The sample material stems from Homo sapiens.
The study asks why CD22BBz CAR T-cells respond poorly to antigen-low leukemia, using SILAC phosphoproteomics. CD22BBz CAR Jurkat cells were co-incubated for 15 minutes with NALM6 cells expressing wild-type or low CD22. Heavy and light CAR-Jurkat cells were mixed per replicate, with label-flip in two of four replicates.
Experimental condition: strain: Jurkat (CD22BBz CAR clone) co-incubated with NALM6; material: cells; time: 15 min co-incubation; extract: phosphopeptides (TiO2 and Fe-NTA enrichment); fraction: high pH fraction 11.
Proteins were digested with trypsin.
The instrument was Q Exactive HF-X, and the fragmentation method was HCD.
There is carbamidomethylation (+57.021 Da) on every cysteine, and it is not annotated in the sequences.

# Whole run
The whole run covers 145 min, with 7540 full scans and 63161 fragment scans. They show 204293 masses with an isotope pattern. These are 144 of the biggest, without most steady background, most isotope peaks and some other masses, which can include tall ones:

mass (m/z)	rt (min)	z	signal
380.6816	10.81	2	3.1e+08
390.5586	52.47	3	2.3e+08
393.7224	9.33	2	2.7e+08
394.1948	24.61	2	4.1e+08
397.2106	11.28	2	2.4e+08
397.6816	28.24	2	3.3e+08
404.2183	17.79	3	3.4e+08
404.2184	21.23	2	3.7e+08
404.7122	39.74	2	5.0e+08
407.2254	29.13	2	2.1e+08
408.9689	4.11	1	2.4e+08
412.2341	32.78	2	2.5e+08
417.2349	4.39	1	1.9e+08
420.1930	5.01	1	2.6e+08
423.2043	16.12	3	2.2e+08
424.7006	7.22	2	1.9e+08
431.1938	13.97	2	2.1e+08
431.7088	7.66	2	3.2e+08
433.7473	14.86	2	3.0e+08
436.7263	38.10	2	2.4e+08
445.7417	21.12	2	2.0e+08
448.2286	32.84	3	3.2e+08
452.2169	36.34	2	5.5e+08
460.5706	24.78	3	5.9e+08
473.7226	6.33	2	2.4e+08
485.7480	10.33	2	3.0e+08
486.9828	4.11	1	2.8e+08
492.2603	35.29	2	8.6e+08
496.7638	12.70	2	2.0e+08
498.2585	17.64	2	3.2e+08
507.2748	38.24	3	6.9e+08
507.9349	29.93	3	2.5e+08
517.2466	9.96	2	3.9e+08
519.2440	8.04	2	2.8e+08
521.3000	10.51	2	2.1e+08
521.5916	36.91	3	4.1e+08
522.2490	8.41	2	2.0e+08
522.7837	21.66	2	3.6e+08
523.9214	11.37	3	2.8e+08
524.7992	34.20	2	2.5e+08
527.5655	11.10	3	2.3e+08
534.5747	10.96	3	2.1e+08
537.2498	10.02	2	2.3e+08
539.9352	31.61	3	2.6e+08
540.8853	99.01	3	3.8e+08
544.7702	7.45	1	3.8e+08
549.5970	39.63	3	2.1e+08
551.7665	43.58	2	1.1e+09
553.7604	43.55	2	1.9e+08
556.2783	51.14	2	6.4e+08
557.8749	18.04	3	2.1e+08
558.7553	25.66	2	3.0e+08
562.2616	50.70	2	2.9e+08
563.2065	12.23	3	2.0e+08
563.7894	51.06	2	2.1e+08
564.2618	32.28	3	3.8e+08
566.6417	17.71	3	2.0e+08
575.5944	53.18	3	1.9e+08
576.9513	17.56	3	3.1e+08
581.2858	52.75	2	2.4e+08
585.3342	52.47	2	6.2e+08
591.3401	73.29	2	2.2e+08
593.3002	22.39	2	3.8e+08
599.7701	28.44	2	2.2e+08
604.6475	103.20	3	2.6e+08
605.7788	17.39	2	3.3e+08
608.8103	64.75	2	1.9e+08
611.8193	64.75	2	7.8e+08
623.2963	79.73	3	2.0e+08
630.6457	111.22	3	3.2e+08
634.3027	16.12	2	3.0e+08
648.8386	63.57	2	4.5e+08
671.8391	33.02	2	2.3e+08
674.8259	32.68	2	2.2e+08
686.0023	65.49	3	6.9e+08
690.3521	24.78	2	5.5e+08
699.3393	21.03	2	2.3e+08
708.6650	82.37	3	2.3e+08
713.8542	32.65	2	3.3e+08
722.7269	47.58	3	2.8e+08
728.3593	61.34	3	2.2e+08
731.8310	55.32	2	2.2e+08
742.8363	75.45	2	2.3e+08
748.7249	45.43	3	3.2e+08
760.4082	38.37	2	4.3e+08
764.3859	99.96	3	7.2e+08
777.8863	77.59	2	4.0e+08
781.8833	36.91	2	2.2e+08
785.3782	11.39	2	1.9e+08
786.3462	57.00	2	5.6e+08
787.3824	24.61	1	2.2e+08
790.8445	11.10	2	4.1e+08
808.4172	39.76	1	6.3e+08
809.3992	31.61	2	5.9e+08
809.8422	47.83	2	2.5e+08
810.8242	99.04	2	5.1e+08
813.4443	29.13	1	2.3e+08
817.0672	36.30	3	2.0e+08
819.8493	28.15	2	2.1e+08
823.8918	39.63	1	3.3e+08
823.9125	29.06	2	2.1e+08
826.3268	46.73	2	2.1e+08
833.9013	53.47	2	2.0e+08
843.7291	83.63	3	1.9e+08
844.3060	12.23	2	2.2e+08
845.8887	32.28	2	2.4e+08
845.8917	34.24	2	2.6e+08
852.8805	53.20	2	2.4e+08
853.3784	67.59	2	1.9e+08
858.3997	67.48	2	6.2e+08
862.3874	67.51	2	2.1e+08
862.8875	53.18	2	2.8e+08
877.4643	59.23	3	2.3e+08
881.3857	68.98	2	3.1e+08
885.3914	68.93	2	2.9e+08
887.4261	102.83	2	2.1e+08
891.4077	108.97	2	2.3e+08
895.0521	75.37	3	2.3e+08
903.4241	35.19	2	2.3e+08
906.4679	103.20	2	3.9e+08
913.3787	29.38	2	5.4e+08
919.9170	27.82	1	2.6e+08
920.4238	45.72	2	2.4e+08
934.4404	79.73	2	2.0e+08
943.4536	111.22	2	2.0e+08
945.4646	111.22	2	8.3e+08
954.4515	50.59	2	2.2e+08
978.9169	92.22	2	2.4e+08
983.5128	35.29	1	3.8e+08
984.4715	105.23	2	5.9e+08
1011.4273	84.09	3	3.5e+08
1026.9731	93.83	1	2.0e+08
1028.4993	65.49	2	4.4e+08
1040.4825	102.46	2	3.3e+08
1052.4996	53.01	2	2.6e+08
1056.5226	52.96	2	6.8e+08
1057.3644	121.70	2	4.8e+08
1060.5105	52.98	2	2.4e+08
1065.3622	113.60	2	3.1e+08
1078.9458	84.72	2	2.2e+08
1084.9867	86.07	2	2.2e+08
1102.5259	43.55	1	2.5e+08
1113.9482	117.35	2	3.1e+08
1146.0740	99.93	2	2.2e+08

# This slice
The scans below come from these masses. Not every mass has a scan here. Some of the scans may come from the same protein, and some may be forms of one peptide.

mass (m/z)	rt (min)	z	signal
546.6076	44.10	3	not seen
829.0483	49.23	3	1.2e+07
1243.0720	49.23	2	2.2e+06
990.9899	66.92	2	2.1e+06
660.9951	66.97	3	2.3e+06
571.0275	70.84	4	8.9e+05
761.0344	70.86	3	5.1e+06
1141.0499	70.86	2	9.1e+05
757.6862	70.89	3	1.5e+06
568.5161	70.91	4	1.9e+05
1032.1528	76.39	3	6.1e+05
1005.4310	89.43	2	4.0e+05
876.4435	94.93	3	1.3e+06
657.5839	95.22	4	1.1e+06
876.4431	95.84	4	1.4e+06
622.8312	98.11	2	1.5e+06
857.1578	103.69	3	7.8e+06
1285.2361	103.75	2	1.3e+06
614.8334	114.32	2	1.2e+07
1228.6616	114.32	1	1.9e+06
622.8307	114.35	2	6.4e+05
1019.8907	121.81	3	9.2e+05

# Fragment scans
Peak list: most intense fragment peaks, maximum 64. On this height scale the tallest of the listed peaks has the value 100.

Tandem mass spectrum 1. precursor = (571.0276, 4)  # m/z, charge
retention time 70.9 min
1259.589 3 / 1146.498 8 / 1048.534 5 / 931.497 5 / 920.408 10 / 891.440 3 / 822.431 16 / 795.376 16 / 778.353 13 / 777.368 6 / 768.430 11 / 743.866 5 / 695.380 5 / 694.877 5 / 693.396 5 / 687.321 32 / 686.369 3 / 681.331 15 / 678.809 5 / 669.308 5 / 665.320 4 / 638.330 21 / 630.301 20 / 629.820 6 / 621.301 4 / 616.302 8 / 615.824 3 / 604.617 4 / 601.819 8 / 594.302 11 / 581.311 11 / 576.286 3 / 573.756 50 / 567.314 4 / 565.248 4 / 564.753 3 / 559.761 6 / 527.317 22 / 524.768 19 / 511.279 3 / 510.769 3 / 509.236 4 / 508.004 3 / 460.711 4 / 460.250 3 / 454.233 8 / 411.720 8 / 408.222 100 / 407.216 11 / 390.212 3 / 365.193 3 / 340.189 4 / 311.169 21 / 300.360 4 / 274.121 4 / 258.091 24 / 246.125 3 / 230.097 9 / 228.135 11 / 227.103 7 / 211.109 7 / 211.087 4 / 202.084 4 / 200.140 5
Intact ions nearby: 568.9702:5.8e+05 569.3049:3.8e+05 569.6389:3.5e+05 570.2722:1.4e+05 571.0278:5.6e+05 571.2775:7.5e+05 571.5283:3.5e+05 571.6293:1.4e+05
First choice: LNHR(+6)PS(ph)EPELNLNSWPCK(+4)
Est. probability: 99%
From: Phosphatase and actin regulator 4 (PHACTR4, Q8IZ21)
Fragment matches: 311.169 = y2+; 408.222 = y3+; 594.302 = y4+; 681.331 = y5+; 795.376 = y6+; 228.135 = b2+; 365.193 = b3+; 527.317 = b4+; 920.408 = b7+; 460.711 = b7++; 509.236 = b8++; 1146.498 = b9+; 573.756 = b9++; 1259.589 = b10+; 630.301 = b10++; 687.321 = b11++; 743.866 = b12++; 390.212 = y3-H2O+; 777.368 = y6-H2O+; 778.353 = y6-NH3+; 891.440 = y7-NH3+; 211.109 = b2-NH3+; 693.396 = b6-H3PO4+; 822.431 = b7-H3PO4+; 411.720 = b7-H3PO4++; 460.250 = b8-H3PO4++; 1048.534 = b9-H3PO4+; 524.768 = b9-H3PO4++; 564.753 = b9-H2O++; 565.248 = b9-NH3++; 581.311 = b10-H3PO4++; 621.301 = b10-H2O++; 638.330 = b11-H3PO4++; 678.809 = b11-NH3++; 694.877 = b12-H3PO4++; 200.140 = a2+; 202.084 = int. NS; 227.103 = int. EP; 230.097 = int. PC-CO; 246.125 = int. SW-CO; 258.091 = int. PC; 274.121 = int. SW; 340.189 = int. PEL; 454.233 = int. PELN; 567.314 = int. PELNL; 695.380 = b12-H3PO4++ isotope

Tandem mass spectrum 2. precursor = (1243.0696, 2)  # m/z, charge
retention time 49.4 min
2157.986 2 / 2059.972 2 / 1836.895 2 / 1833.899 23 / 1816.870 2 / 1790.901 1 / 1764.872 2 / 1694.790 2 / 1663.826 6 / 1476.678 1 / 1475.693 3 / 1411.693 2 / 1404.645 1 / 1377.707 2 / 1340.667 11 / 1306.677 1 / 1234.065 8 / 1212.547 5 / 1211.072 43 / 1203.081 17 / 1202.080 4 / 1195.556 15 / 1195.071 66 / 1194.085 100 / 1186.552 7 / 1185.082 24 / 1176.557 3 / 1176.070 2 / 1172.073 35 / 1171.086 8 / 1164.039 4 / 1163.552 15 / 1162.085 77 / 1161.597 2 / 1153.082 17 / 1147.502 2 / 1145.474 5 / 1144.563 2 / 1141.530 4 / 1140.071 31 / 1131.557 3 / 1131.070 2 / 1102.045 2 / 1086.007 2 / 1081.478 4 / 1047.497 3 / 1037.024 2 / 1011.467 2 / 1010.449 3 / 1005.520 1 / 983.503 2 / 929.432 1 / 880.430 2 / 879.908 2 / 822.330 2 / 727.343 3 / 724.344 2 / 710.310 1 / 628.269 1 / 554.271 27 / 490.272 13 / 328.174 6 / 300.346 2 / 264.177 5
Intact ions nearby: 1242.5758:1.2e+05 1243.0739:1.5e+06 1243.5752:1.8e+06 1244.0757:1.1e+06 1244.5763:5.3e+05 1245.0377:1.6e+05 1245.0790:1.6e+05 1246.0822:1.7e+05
First choice: ANEAGGQVGPEAPR(+6)PPETS(ph)PEM(ox)R(+6)
Est. probability: 90%
From: EH domain-binding protein 1-like protein 1 (EHBP1L1, Q8N3D4)
Fragment matches: 328.174 = y2+; 554.271 = y4+; 822.330 = y6+; 1145.474 = y9+; 1404.645 = y11+; 1475.693 = y12+; 879.908 = y15++; 929.432 = y16++; 1086.007 = y20++; 628.269 = b7+; 727.343 = b8+; 1010.449 = b11+; 1081.478 = b12+; 1340.667 = b14+; 1663.826 = b17+; 1764.872 = b18+; 2157.986 = b21+; 264.177 = y2-CH4SO+; 490.272 = y4-CH4SO+; 724.344 = y6-H3PO4+; 1047.497 = y9-H3PO4+; 1306.677 = y11-H3PO4+; 1377.707 = y12-H3PO4+; 1411.693 = y12-CH4SO+; 880.430 = y16-H3PO4++; 1037.024 = y20-H3PO4++; 1141.530 = y21-H2O++; 710.310 = b8-NH3+; 1833.899 = b19-H3PO4+; 2059.972 = b21-H3PO4+; 1194.085 = precursor-H3PO4++; 1211.072 = precursor-CH4SO++; 1234.065 = precursor-H2O++

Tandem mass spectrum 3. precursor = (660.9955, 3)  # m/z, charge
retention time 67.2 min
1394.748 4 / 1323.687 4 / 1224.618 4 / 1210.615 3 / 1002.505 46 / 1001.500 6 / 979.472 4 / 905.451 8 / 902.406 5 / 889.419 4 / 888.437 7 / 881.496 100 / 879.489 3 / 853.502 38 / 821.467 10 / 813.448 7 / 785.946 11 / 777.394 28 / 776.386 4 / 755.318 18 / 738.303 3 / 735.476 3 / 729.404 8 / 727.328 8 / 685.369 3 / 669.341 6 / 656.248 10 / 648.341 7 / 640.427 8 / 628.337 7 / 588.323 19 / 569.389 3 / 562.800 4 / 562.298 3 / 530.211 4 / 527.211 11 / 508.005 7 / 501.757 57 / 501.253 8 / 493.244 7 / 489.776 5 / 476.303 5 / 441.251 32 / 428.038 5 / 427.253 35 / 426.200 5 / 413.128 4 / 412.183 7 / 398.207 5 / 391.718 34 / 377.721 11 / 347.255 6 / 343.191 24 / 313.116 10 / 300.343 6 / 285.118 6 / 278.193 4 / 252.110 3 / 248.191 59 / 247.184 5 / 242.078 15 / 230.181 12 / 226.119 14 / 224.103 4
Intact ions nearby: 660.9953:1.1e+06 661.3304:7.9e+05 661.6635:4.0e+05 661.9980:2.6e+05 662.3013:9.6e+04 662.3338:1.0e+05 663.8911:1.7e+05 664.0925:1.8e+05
First choice: GS(ph)DALR(+6)PPVPQGEDEVPK(+4)
Est. probability: 99%
From: EH domain-binding protein 1-like protein 1 (EHBP1L1, Q8N3D4)
Fragment matches: 248.191 = y2+; 347.255 = y3+; 476.303 = y4+; 777.394 = y7+; 905.451 = y8+; 1002.505 = y9+; 501.757 = y9++; 648.341 = y12++; 729.404 = y13++; 785.946 = y14++; 821.467 = y15++; 979.472 = b9+; 230.181 = y2-H2O+; 493.244 = y9-NH3++; 242.078 = b3-H3PO4+; 313.116 = b4-H3PO4+; 426.200 = b5-H3PO4+; 588.323 = b6-H3PO4+; 685.369 = b7-H3PO4+; 343.191 = b7-H3PO4++; 391.718 = b8-H3PO4++; 881.496 = b9-H3PO4+; 441.251 = b9-H3PO4++; 489.776 = b10-H3PO4++; 628.337 = precursor-H3PO4+++; 226.119 = int. PQ; 412.183 = int. PQGE; 527.211 = int. PQGED

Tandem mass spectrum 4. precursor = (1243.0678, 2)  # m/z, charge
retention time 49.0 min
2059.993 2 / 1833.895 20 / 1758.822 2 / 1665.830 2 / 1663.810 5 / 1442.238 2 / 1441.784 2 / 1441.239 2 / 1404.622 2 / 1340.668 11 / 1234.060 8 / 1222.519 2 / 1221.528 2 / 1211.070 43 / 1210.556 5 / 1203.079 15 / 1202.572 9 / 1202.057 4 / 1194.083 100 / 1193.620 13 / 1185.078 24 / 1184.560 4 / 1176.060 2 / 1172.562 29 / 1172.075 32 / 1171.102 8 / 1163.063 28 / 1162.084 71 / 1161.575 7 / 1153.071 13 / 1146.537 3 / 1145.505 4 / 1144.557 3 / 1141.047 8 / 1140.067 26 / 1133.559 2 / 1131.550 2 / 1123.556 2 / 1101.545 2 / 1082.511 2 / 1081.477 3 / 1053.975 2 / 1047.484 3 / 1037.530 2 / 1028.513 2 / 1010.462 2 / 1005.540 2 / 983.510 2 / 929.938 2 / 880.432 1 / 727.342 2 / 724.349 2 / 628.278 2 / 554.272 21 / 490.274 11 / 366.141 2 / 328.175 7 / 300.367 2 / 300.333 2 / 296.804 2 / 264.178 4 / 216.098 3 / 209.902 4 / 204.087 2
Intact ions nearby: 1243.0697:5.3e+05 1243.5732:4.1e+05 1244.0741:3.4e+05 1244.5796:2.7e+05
Same precursor as scan 2 and at about the same time. Recurring here: scan 2's b8+, b11+, b12+, b14+, b17+, y2+, y4+ and y11+.
First choice: ANEAGGQVGPEAPR(+6)PPETS(ph)PEM(ox)R(+6)
Est. probability: 85%
From: EH domain-binding protein 1-like protein 1 (EHBP1L1, Q8N3D4)
Fragment matches: 328.175 = y2+; 554.272 = y4+; 1404.622 = y11+; 1758.822 = y15+; 628.278 = b7+; 727.342 = b8+; 1010.462 = b11+; 1081.477 = b12+; 1340.668 = b14+; 1663.810 = b17+; 264.178 = y2-CH4SO+; 490.274 = y4-CH4SO+; 724.349 = y6-H3PO4+; 1047.484 = y9-H3PO4+; 880.432 = y16-H3PO4++; 1101.545 = y21-H3PO4++; 1833.895 = b19-H3PO4+; 2059.993 = b21-H3PO4+; 1194.083 = precursor-H3PO4++; 1211.070 = precursor-CH4SO++; 1234.060 = precursor-H2O++

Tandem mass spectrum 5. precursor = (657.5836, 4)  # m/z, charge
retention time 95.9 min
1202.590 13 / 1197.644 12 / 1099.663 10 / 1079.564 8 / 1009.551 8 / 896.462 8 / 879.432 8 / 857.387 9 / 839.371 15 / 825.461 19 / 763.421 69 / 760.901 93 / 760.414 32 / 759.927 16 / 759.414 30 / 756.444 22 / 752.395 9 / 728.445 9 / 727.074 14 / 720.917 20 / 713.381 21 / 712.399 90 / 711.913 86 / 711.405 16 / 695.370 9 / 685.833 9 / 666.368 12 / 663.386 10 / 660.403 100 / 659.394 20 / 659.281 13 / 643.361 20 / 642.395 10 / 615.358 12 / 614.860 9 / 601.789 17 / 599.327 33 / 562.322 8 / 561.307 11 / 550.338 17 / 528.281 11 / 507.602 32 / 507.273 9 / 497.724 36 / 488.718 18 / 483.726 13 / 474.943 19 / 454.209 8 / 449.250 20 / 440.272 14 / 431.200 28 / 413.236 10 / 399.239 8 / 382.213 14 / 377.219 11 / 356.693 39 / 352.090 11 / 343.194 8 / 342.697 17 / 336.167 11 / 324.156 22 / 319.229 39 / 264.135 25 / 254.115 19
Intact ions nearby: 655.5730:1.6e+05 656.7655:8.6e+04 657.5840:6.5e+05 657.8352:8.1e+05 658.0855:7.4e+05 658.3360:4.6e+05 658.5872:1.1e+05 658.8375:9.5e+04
First choice: S(ph)PSPPLPTHIPPEPPR(+6)T(ph)PPFPAK(+4)
Est. probability: 70%
Runners-up: SPS(ph)PPLPTHIPPEPPR(+6)T(ph)PPFPAK(+4) - 25%
From: Phosphatase and actin regulator 4 (PHACTR4, Q8IZ21)
Fragment matches (top candidate): 319.229 = y3+; 660.403 = y6+; 1197.644 = y10+; 599.327 = y10++; 760.901 = y13++; 507.602 = y13+++; 759.414 = y20+++; 352.090 = b3+; 659.281 = b6+; 857.387 = b8+; 497.724 = b9++; 1099.663 = y10-H3PO4+; 550.338 = y10-H3PO4++; 614.860 = y11-H3PO4++; 663.386 = y12-H3PO4++; 711.913 = y13-H3PO4++; 254.115 = b3-H3PO4+; 561.307 = b6-H3PO4+; 839.371 = b8-H2O+; 896.462 = b9-H3PO4+; 488.718 = b9-H2O++; 1009.551 = b10-H3PO4+; 324.156 = int. PPE; 336.167 = int. PTH; 449.250 = int. LPTH; 643.361 = int. PPLPTH; 659.394 = int. PLPTHI; 615.358 = y11-H3PO4++ isotope

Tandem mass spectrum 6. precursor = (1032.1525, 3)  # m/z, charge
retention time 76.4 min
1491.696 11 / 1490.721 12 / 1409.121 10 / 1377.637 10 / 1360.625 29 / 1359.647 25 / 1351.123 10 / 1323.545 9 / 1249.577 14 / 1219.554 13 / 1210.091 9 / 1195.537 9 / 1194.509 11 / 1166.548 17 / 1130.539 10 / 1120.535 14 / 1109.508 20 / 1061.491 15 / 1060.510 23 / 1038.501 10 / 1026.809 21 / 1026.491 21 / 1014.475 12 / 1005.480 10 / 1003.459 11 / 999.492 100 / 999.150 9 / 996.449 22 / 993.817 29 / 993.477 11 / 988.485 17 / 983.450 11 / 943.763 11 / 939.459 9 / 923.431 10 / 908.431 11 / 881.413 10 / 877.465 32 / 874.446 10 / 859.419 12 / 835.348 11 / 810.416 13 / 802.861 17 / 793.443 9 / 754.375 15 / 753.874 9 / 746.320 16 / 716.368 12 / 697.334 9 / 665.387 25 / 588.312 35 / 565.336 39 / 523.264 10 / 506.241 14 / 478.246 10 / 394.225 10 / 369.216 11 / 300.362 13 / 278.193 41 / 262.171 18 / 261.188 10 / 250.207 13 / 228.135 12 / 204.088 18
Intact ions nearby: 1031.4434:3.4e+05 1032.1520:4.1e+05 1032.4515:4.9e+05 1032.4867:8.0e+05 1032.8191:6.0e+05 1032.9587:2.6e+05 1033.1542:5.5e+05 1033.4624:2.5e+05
First choice: NR(+6)S(ph)YIDR(+6)DSEYLLQENEPDGTLDQK(+4)
Est. probability: 85%
From: ATP-dependent DNA/RNA helicase DHX36 (DHX36, Q9H2U1)
Fragment matches: 394.225 = y3+; 665.387 = y6+; 877.465 = y8+; 1120.535 = y10+; 1249.577 = y11+; 1377.637 = y12+; 1490.721 = y13+; 1130.539 = y19++; 835.348 = b6+; 746.320 = b11++; 802.861 = b12++; 859.419 = b13++; 923.431 = b14++; 1109.508 = b17++; 1351.123 = b22++; 261.188 = y2-H2O+; 262.171 = y2-NH3+; 988.485 = y9-H2O+; 1359.647 = y12-H2O+; 1360.625 = y12-NH3+; 939.459 = y16-H2O++; 983.450 = y17-NH3++; 697.334 = b11-H3PO4++; 753.874 = b12-H3PO4++; 810.416 = b13-H3PO4++; 874.446 = b14-H3PO4++; 1060.510 = b17-H3PO4++; 1166.548 = b19-H3PO4++; 999.492 = precursor-H3PO4+++; 1026.491 = precursor-NH3+++; 754.375 = b12-H3PO4++ isotope

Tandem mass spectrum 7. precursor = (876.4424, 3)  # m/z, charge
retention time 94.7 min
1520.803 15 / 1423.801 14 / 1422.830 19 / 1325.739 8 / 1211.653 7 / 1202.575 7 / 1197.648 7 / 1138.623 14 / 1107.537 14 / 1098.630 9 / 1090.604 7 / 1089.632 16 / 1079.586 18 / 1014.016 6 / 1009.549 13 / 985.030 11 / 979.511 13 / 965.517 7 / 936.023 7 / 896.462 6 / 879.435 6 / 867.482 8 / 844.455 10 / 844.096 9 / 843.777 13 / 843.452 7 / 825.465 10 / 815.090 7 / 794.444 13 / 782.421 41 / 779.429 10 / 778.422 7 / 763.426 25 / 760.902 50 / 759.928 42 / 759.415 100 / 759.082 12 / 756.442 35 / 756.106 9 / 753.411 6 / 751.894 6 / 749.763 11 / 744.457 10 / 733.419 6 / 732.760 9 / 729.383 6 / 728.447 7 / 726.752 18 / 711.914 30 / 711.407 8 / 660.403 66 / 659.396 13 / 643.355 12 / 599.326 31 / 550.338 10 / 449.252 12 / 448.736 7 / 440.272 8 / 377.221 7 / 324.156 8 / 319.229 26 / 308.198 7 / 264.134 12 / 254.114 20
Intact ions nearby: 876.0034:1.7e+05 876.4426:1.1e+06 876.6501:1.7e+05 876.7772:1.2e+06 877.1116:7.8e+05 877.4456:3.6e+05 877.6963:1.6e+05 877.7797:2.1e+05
First choice: S(ph)PSPPLPTHIPPEPPR(+6)T(ph)PPFPAK(+4)
Est. probability: 75%
Runners-up: SPS(ph)PPLPTHIPPEPPR(+6)T(ph)PPFPAK(+4) - 15%
From: Phosphatase and actin regulator 4 (PHACTR4, Q8IZ21)
Fragment matches (top candidate): 319.229 = y3+; 660.403 = y6+; 1197.648 = y10+; 599.326 = y10++; 1520.803 = y13+; 760.902 = y13++; 985.030 = y17++; 1138.623 = y20++; 1107.537 = b10+; 550.338 = y10-H3PO4++; 1422.830 = y13-H3PO4+; 711.914 = y13-H3PO4++; 751.894 = y13-H2O++; 936.023 = y17-H3PO4++; 1089.632 = y20-H3PO4++; 254.114 = b3-H3PO4+; 759.415 = b8-H3PO4+; 896.462 = b9-H3PO4+; 448.736 = b9-H3PO4++; 1009.549 = b10-H3PO4+; 843.777 = precursor-H3PO4+++; 308.198 = int. PPL; 324.156 = int. PPE; 449.252 = int. LPTH; 643.355 = int. PPLPTH

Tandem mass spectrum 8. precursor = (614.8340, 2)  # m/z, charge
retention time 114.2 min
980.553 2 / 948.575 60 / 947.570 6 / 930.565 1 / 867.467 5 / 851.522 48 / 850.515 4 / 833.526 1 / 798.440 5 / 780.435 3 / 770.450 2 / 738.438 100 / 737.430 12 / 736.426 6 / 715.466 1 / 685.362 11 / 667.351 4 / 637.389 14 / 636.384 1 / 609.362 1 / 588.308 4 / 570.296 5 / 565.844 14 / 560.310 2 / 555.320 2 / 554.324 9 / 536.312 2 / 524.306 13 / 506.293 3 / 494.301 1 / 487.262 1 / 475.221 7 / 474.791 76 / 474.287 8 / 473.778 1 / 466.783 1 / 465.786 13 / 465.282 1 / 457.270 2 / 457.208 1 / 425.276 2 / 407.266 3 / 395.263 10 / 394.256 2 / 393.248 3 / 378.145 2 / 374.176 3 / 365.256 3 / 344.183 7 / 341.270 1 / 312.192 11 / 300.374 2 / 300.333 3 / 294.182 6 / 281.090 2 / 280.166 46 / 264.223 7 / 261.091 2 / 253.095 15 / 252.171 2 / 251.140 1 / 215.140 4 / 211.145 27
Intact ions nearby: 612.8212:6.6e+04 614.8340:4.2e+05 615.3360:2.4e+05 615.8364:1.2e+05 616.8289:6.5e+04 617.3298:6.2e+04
First choice: S(ph)LPITIEMLK(+4)
Est. probability: 99%
From: Phosphatase and actin regulator 4 (PHACTR4, Q8IZ21)
Fragment matches: 264.223 = y2+; 395.263 = y3+; 524.306 = y4+; 637.389 = y5+; 738.438 = y6+; 851.522 = y7+; 948.575 = y8+; 474.791 = y8++; 281.090 = b2+; 378.145 = b3+; 506.293 = y4-H2O+; 930.565 = y8-H2O+; 465.786 = y8-H2O++; 280.166 = b3-H3PO4+; 393.248 = b4-H3PO4+; 494.301 = b5-H3PO4+; 736.426 = b7-H3PO4+; 867.467 = b8-H3PO4+; 980.553 = b9-H3PO4+; 253.095 = a2+; 565.844 = precursor-H3PO4++; 211.145 = int. LP; 215.140 = int. IT; 261.091 = int. EM; 294.182 = int. PIT-H2O; 312.192 = int. PIT; 344.183 = int. TIE; 374.176 = int. IEM; 425.276 = int. LPIT; 457.270 = int. ITIE; 475.221 = int. TIEM; 487.262 = int. IEML; 685.362 = int. PITIEM

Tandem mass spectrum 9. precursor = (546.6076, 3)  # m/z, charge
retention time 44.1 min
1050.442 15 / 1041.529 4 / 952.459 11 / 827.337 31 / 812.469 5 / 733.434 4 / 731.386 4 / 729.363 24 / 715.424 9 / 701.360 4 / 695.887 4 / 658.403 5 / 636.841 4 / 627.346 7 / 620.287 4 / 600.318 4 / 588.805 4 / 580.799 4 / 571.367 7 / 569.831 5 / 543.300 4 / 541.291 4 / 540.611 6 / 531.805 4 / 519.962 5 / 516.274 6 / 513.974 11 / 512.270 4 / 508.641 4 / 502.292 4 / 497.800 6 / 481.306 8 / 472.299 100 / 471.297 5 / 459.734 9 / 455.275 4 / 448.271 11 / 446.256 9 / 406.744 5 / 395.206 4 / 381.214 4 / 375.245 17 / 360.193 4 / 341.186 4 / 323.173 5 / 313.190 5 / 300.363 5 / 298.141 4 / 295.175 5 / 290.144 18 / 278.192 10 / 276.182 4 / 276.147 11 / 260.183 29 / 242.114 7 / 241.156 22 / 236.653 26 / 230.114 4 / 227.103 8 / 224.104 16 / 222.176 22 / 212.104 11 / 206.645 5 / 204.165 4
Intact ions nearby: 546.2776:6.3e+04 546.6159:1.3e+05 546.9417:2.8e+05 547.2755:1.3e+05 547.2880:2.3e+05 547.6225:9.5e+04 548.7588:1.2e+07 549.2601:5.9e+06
First choice: R(+6)PS(ph)VNGEPGSVPPPR(+6)
Est. probability: 90%
From: EH domain-binding protein 1-like protein 1 (EHBP1L1, Q8N3D4)
Fragment matches: 278.192 = y2+; 375.245 = y3+; 472.299 = y4+; 236.653 = y4++; 571.367 = y5+; 658.403 = y6+; 715.424 = y7+; 812.469 = y8+; 406.744 = y8++; 260.183 = b2+; 455.275 = y4-NH3+; 1050.442 = b10-NH3+; 540.611 = precursor-H2O+++; 224.104 = int. PGS-H2O; 242.114 = int. PGS; 341.186 = int. PGSV; 381.214 = int. SVPP

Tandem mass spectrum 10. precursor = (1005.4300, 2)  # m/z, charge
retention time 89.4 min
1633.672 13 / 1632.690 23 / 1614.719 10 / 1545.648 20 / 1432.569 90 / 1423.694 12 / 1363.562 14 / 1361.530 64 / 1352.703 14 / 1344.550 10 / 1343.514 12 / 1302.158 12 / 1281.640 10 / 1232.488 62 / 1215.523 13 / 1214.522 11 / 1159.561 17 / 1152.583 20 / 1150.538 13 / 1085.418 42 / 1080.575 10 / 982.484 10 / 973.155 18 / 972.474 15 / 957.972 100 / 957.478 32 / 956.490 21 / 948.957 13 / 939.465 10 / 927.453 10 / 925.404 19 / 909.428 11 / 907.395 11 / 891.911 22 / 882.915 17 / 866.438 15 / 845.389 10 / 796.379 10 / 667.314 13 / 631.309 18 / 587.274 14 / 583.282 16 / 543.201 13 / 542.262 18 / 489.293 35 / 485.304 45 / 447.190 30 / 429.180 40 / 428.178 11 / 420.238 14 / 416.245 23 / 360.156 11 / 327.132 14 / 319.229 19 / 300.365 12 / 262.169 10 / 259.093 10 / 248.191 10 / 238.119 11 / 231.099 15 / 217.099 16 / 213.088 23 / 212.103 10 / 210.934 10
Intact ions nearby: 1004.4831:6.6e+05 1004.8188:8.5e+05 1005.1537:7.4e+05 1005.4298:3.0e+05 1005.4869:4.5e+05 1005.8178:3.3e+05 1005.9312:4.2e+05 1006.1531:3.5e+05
First choice: ETFSLAEFCEEEEEEK(+4)
Est. probability: 99%
From: Protein FAM114A2 (FAM114A2, Q9NRY5)
Fragment matches: 667.314 = y5+; 925.404 = y7+; 1085.418 = y8+; 1232.488 = y9+; 1361.530 = y10+; 1432.569 = y11+; 1545.648 = y12+; 1632.690 = y13+; 231.099 = b2+; 1214.522 = b10+; 262.169 = y2-H2O+; 907.395 = y7-H2O+; 1343.514 = y10-H2O+; 213.088 = b2-H2O+; 360.156 = b3-H2O+; 447.190 = b4-H2O+; 631.309 = b6-H2O+; 1215.523 = b10+ isotope

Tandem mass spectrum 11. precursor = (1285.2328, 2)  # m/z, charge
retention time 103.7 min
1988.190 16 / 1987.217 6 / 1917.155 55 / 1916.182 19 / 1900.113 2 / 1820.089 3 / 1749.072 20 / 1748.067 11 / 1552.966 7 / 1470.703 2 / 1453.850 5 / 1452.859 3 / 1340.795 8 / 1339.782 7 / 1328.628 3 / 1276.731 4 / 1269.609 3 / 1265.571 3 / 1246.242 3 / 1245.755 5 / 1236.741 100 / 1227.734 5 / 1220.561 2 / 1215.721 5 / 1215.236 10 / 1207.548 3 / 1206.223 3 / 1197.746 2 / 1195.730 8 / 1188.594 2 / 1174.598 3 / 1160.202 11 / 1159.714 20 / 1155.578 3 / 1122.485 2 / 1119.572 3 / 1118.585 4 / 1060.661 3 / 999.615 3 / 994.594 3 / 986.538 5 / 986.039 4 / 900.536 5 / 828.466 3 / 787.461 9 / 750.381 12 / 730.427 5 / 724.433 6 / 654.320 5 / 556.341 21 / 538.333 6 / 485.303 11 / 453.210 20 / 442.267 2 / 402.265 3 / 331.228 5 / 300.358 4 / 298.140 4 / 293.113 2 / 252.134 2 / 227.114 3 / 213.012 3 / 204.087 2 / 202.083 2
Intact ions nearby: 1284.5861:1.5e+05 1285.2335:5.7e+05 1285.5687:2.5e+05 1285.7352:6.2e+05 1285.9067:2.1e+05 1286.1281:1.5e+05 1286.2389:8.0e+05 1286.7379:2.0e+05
First choice: AT(ph)PTK(+4)APAPVVLGSPVVLGPPVGQAR(+6)
Est. probability: 65%
Runners-up: ATPT(ph)K(+4)APAPVVLGSPVVLGPPVGQAR(+6) - 20%
From: Zinc finger protein 574 (ZNF574, Q6ZN55)
Fragment matches (top candidate): 730.427 = y7+; 787.461 = y8+; 900.536 = y9+; 999.615 = y10+; 1195.730 = y12+; 1339.782 = y14+; 1452.859 = y15+; 1748.067 = y18+; 1916.182 = y20+; 1987.217 = y21+; 654.320 = b6+; 252.134 = b3-H3PO4+; 485.303 = b5-H3PO4+; 556.341 = b6-H3PO4+; 724.433 = b8-H3PO4+; 1276.731 = precursor-NH3++; 331.228 = int. PTK(+4); 402.265 = int. PTK(+4)A; 1340.795 = y14+ isotope; 1453.850 = y15+ isotope; 1749.072 = y18+ isotope

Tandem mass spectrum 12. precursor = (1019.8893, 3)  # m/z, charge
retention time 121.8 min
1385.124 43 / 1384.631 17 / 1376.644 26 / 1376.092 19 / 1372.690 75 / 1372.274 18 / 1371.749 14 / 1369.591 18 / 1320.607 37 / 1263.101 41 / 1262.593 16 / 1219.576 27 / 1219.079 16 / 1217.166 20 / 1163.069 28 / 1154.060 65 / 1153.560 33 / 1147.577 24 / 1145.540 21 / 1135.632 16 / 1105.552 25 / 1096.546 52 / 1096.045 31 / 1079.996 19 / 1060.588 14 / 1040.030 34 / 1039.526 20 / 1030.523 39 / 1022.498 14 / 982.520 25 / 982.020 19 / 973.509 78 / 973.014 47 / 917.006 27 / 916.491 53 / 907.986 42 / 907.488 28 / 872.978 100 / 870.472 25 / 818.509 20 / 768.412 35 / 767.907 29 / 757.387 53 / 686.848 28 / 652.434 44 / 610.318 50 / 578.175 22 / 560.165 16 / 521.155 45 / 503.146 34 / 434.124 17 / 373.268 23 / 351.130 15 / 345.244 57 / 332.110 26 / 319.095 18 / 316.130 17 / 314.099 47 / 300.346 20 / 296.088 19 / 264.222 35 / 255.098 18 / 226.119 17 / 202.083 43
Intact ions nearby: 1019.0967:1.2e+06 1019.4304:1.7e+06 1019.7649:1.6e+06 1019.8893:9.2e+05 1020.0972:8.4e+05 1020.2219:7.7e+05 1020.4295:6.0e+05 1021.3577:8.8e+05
First choice: NSNPVIAELSQAINSGTLLSK(+4)PS(ph)PPLPPK(+4)
Est. probability: 85%
From: Phosphatase and actin regulator 4 (PHACTR4, Q8IZ21)
Fragment matches: 345.244 = y3+; 652.434 = y6+; 916.491 = y8+; 1135.632 = y10+; 1060.588 = y20++; 1217.166 = y23++; 1371.749 = y26++; 202.083 = b2+; 316.130 = b3+; 818.509 = y8-H3PO4+

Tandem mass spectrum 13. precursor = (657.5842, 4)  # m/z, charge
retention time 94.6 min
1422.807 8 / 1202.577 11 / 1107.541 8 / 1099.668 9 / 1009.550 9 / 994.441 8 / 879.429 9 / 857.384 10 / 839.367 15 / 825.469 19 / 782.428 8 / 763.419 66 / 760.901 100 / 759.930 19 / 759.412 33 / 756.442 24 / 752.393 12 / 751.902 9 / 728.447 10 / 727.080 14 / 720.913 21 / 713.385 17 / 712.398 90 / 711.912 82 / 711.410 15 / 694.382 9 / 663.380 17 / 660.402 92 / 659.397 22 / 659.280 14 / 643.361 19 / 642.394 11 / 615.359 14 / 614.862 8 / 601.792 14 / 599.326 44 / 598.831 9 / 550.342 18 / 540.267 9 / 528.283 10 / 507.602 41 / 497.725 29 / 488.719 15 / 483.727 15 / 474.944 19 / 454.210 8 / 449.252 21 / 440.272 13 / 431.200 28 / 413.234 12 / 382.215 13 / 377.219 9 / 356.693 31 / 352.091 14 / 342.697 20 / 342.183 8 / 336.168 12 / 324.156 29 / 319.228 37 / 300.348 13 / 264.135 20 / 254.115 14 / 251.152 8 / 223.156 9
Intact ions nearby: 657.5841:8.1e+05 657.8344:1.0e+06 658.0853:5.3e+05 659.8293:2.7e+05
First choice: S(ph)PSPPLPTHIPPEPPR(+6)T(ph)PPFPAK(+4)
Est. probability: 60%
Runners-up: SPS(ph)PPLPTHIPPEPPR(+6)T(ph)PPFPAK(+4) - 30%
From: Phosphatase and actin regulator 4 (PHACTR4, Q8IZ21)
Fragment matches (top candidate): 319.228 = y3+; 660.402 = y6+; 599.326 = y10++; 760.901 = y13++; 507.602 = y13+++; 759.412 = y20+++; 352.091 = b3+; 659.280 = b6+; 857.384 = b8+; 994.441 = b9+; 497.725 = b9++; 1099.668 = y10-H3PO4+; 550.342 = y10-H3PO4++; 614.862 = y11-H3PO4++; 663.380 = y12-H3PO4++; 1422.807 = y13-H3PO4+; 711.912 = y13-H3PO4++; 751.902 = y13-H2O++; 752.393 = y13-NH3++; 254.115 = b3-H3PO4+; 839.367 = b8-H2O+; 488.719 = b9-H2O++; 1009.550 = b10-H3PO4+; 223.156 = int. HI-CO; 251.152 = int. HI; 324.156 = int. PPE; 336.168 = int. PTH; 342.183 = int. PPF; 449.252 = int. LPTH; 643.361 = int. PPLPTH

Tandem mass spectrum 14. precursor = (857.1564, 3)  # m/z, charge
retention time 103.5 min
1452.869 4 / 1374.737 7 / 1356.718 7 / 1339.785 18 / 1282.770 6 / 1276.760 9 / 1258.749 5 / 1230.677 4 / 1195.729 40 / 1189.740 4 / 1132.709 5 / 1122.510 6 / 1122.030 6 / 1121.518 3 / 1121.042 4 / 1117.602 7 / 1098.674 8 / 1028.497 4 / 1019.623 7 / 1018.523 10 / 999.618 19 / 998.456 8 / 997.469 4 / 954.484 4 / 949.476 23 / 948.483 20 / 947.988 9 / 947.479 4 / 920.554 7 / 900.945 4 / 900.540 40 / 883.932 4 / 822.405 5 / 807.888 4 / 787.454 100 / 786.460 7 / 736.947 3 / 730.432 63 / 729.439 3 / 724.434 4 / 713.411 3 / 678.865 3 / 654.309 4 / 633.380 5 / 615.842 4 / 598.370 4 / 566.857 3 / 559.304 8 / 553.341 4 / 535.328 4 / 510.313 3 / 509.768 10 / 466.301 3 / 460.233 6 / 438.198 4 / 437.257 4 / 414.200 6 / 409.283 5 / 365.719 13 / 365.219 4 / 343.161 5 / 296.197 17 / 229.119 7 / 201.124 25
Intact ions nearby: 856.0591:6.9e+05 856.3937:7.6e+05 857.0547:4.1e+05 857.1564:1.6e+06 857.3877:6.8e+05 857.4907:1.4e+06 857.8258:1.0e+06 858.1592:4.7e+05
First choice: AT(ph)PTK(+4)APAPVVLGSPVVLGPPVGQAR(+6)
Est. probability: 80%
Runners-up: ATPT(ph)K(+4)APAPVVLGSPVVLGPPVGQAR(+6) - 20%
From: Zinc finger protein 574 (ZNF574, Q6ZN55)
Fragment matches (top candidate): 437.257 = y4+; 633.380 = y6+; 730.432 = y7+; 365.719 = y7++; 787.454 = y8+; 900.540 = y9+; 1098.674 = y11+; 1195.729 = y12+; 598.370 = y12++; 1282.770 = y13+; 1339.785 = y14+; 1452.869 = y15+; 822.405 = b8+; 460.233 = b9++; 1018.523 = b10+; 509.768 = b10++; 1117.602 = b11+; 559.304 = b11++; 1230.677 = b12+; 615.842 = b12++; 1374.737 = b14+; 713.411 = y7-NH3+; 724.434 = b8-H3PO4+; 920.554 = b10-H3PO4+; 1019.623 = b11-H3PO4+; 510.313 = b11-H3PO4++; 1132.709 = b12-H3PO4+; 566.857 = b12-H3PO4++; 1276.760 = b14-H3PO4+; 1356.718 = b14-H2O+; 678.865 = b14-H2O++; 736.947 = b16-H3PO4++; 296.197 = int. PVV; 365.219 = int. PAPV; 409.283 = int. PVVL; 466.301 = int. PVVLG

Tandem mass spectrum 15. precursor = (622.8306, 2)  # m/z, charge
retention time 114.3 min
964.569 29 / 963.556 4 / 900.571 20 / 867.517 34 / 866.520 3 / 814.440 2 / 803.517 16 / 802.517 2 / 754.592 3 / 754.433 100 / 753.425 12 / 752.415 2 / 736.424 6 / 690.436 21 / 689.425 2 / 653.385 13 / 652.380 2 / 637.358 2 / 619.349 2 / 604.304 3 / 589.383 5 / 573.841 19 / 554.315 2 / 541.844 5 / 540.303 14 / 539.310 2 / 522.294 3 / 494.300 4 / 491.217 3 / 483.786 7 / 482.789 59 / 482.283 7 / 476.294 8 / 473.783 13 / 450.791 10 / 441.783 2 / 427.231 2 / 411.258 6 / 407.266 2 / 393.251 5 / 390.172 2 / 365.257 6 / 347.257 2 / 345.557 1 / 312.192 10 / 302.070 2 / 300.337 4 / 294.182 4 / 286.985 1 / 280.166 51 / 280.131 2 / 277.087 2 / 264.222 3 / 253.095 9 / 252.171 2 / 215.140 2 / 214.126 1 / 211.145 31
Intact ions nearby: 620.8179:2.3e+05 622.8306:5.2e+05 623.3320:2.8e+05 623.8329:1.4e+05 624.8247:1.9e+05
Against scan 8, this peptide measures about 15.99 Da heavier. The peaks in common include scan 8's y2+. Shifted by that mass: that scan's y3+ to 411.258, y4+ to 540.303, y5+ to 653.385, y6+ to 754.433, y7+ to 867.517.
First choice: S(ph)LPITIEM(ox)LK(+4)
Est. probability: 99%
From: Phosphatase and actin regulator 4 (PHACTR4, Q8IZ21)
Fragment matches: 264.222 = y2+; 411.258 = y3+; 540.303 = y4+; 653.385 = y5+; 754.433 = y6+; 867.517 = y7+; 964.569 = y8+; 482.789 = y8++; 347.257 = y3-CH4SO+; 522.294 = y4-H2O+; 589.383 = y5-CH4SO+; 690.436 = y6-CH4SO+; 803.517 = y7-CH4SO+; 900.571 = y8-CH4SO+; 450.791 = y8-CH4SO++; 473.783 = y8-H2O++; 280.166 = b3-H3PO4+; 393.251 = b4-H3PO4+; 494.300 = b5-H3PO4+; 736.424 = b7-H3PO4+; 253.095 = a2+; 573.841 = precursor-H3PO4++; 211.145 = int. LP; 215.140 = int. IT; 277.087 = int. EM(ox); 294.182 = int. PIT-H2O; 312.192 = int. PIT; 390.172 = int. IEM(ox); 491.217 = int. TIEM(ox)

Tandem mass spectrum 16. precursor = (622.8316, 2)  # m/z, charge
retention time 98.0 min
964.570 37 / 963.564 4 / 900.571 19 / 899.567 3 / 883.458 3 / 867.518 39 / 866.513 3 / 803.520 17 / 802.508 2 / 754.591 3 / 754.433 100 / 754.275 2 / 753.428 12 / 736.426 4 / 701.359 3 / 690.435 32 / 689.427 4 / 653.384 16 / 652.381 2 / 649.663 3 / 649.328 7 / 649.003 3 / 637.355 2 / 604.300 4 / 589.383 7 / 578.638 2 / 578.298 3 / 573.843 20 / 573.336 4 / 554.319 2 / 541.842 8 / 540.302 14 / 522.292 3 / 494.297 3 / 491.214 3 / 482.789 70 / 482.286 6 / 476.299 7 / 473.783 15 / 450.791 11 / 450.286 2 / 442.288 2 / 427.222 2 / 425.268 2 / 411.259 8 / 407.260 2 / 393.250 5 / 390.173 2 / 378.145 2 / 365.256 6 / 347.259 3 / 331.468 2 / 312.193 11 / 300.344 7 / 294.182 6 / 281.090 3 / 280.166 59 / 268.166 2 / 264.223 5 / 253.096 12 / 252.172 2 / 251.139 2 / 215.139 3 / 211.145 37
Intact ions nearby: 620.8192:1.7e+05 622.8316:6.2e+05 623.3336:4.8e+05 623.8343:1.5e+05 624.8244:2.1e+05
Same precursor as scan 15, but 16 min earlier. The peaks in common include scan 15's y2+, y3+, y4+, y5+, y6+, y7+, y8+ and y8++.
First choice: S(ph)LPITIEM(ox)LK(+4)
Est. probability: 99%
From: Phosphatase and actin regulator 4 (PHACTR4, Q8IZ21)
Fragment matches: 264.223 = y2+; 411.259 = y3+; 540.302 = y4+; 653.384 = y5+; 754.433 = y6+; 867.518 = y7+; 964.570 = y8+; 482.789 = y8++; 281.090 = b2+; 378.145 = b3+; 347.259 = y3-CH4SO+; 476.299 = y4-CH4SO+; 522.292 = y4-H2O+; 589.383 = y5-CH4SO+; 690.435 = y6-CH4SO+; 803.520 = y7-CH4SO+; 900.571 = y8-CH4SO+; 450.791 = y8-CH4SO++; 473.783 = y8-H2O++; 280.166 = b3-H3PO4+; 393.250 = b4-H3PO4+; 494.297 = b5-H3PO4+; 736.426 = b7-H3PO4+; 883.458 = b8-H3PO4+; 253.096 = a2+; 573.843 = precursor-H3PO4++; 211.145 = int. LP; 215.139 = int. IT; 294.182 = int. PIT-H2O; 312.193 = int. PIT; 390.173 = int. IEM(ox); 491.214 = int. TIEM(ox); 554.319 = int. PITIE; 701.359 = int. PITIEM(ox)

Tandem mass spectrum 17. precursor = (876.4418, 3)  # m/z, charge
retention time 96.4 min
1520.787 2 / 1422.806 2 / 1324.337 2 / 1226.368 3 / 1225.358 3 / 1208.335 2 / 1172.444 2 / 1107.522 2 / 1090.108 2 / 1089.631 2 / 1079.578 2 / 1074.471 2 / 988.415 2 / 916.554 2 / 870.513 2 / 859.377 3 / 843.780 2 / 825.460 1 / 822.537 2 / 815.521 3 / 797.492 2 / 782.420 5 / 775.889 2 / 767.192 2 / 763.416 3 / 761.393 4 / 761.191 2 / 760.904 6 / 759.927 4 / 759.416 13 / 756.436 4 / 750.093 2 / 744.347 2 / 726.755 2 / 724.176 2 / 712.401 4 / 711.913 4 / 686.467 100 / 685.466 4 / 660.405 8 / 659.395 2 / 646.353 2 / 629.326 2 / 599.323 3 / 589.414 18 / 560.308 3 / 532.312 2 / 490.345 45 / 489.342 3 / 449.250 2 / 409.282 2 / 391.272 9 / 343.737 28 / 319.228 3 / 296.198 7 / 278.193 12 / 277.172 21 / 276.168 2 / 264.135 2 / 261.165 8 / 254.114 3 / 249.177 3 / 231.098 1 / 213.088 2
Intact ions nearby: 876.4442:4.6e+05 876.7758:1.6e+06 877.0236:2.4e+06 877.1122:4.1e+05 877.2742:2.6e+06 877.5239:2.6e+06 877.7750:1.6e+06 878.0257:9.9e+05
First choice: S(ph)PSPPLPTHIPPEPPR(+6)T(ph)PPFPAK(+4)
Est. probability: 70%
Runners-up: SPS(ph)PPLPTHIPPEPPR(+6)T(ph)PPFPAK(+4) - 15%
From: Phosphatase and actin regulator 4 (PHACTR4, Q8IZ21)
Fragment matches (top candidate): 319.228 = y3+; 660.405 = y6+; 599.323 = y10++; 1520.787 = y13+; 760.904 = y13++; 1090.108 = y19++; 1107.522 = b10+; 1422.806 = y13-H3PO4+; 711.913 = y13-H3PO4++; 1089.631 = y20-H3PO4++; 254.114 = b3-H3PO4+; 759.416 = b8-H3PO4+; 843.780 = precursor-H3PO4+++

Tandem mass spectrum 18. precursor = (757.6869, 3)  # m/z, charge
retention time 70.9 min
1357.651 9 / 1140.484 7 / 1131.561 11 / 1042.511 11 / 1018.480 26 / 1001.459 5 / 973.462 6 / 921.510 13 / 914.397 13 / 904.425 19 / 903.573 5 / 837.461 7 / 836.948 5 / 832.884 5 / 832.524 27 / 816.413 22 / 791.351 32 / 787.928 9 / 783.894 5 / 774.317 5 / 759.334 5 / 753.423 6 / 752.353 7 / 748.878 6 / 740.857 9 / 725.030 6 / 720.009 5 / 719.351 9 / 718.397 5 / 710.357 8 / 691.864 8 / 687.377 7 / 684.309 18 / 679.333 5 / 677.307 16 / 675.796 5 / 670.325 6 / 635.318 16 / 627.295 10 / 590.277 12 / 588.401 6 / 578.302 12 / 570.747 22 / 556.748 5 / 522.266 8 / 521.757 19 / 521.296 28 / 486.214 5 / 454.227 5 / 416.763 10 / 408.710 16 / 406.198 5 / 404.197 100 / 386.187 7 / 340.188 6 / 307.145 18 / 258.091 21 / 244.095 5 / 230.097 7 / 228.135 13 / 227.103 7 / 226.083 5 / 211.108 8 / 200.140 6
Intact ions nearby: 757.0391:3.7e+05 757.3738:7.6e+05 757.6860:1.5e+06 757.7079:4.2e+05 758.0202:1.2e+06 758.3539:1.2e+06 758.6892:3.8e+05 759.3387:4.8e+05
First choice: LNHRPS(ph)EPELNLNSWPCK
Est. probability: 99%
From: Phosphatase and actin regulator 4 (PHACTR4, Q8IZ21)
Fragment matches: 307.145 = y2+; 404.197 = y3+; 590.277 = y4+; 677.307 = y5+; 791.351 = y6+; 1018.480 = y8+; 1131.561 = y9+; 1357.651 = y11+; 679.333 = y11++; 228.135 = b2+; 521.296 = b4+; 914.397 = b7+; 1140.484 = b9+; 570.747 = b9++; 627.295 = b10++; 684.309 = b11++; 740.857 = b12++; 386.187 = y3-H2O+; 774.317 = y6-NH3+; 1001.459 = y8-NH3+; 670.325 = y11-H2O++; 973.462 = y16-H3PO4++; 211.108 = b2-NH3+; 687.377 = b6-H3PO4+; 816.413 = b7-H3PO4+; 408.710 = b7-H3PO4++; 1042.511 = b9-H3PO4+; 521.757 = b9-H3PO4++; 578.302 = b10-H3PO4++; 635.318 = b11-H3PO4++; 675.796 = b11-NH3++; 691.864 = b12-H3PO4++; 748.878 = b13-H3PO4++; 832.884 = b14-NH3++; 200.140 = a2+; 725.030 = precursor-H3PO4+++; 227.103 = int. EP; 230.097 = int. PC-CO; 258.091 = int. PC; 340.188 = int. PEL; 454.227 = int. PELN

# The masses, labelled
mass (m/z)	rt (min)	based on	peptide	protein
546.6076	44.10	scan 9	R(+6)PS(ph)VNGEPGSVPPPR(+6)	EHBP1L1
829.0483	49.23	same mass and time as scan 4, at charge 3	ANEAGGQVGPEAPR(+6)PPETS(ph)PEM(ox)R(+6)	EHBP1L1
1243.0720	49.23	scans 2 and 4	ANEAGGQVGPEAPR(+6)PPETS(ph)PEM(ox)R(+6)	EHBP1L1
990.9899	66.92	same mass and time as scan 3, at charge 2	GS(ph)DALR(+6)PPVPQGEDEVPK(+4)	EHBP1L1
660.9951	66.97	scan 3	GS(ph)DALR(+6)PPVPQGEDEVPK(+4)	EHBP1L1
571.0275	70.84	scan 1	LNHR(+6)PS(ph)EPELNLNSWPCK(+4)	PHACTR4
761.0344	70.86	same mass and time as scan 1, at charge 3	LNHR(+6)PS(ph)EPELNLNSWPCK(+4)	PHACTR4
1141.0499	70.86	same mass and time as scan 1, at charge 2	LNHR(+6)PS(ph)EPELNLNSWPCK(+4)	PHACTR4
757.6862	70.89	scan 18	LNHRPS(ph)EPELNLNSWPCK	PHACTR4
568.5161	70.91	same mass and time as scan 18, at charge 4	LNHRPS(ph)EPELNLNSWPCK	PHACTR4
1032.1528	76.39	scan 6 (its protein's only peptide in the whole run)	NR(+6)S(ph)YIDR(+6)DSEYLLQENEPDGTLDQK(+4)	DHX36 (rests on one peptide)
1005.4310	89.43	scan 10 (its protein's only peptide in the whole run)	ETFSLAEFCEEEEEEK(+4)	FAM114A2 (rests on one peptide)
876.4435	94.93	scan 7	S(ph)PSPPLPTHIPPEPPR(+6)T(ph)PPFPAK(+4) (site uncertain)	PHACTR4
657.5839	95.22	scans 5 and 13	S(ph)PSPPLPTHIPPEPPR(+6)T(ph)PPFPAK(+4) (site uncertain)	PHACTR4
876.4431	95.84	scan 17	S(ph)PSPPLPTHIPPEPPR(+6)T(ph)PPFPAK(+4) (site uncertain)	PHACTR4
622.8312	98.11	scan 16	S(ph)LPITIEM(ox)LK(+4)	PHACTR4
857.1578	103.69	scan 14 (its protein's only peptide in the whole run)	AT(ph)PTK(+4)APAPVVLGSPVVLGPPVGQAR(+6) (site uncertain)	ZNF574 (rests on one peptide)
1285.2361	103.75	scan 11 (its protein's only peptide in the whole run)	AT(ph)PTK(+4)APAPVVLGSPVVLGPPVGQAR(+6) (site uncertain)	ZNF574 (rests on one peptide)
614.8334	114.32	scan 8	S(ph)LPITIEMLK(+4)	PHACTR4
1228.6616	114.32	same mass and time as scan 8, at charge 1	S(ph)LPITIEMLK(+4)	PHACTR4
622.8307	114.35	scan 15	S(ph)LPITIEM(ox)LK(+4)	PHACTR4
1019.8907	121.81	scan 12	NSNPVIAELSQAINSGTLLSK(+4)PS(ph)PPLPPK(+4)	PHACTR4

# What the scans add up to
- Scans 1, 5, 7, 8, 12, 13, 15, 16, 17 and 18: 4 peptides of Phosphatase and actin regulator 4 (PHACTR4, Q8IZ21). These scans cover residues 269-297, 342-364, 464-473 and 552-569 of its 702 residues.
- Scans 2, 3, 4 and 9: 3 peptides of EH domain-binding protein 1-like protein 1 (EHBP1L1, Q8N3D4). These scans cover residues 267-289, 309-326 and 1255-1269 of its 1523 residues.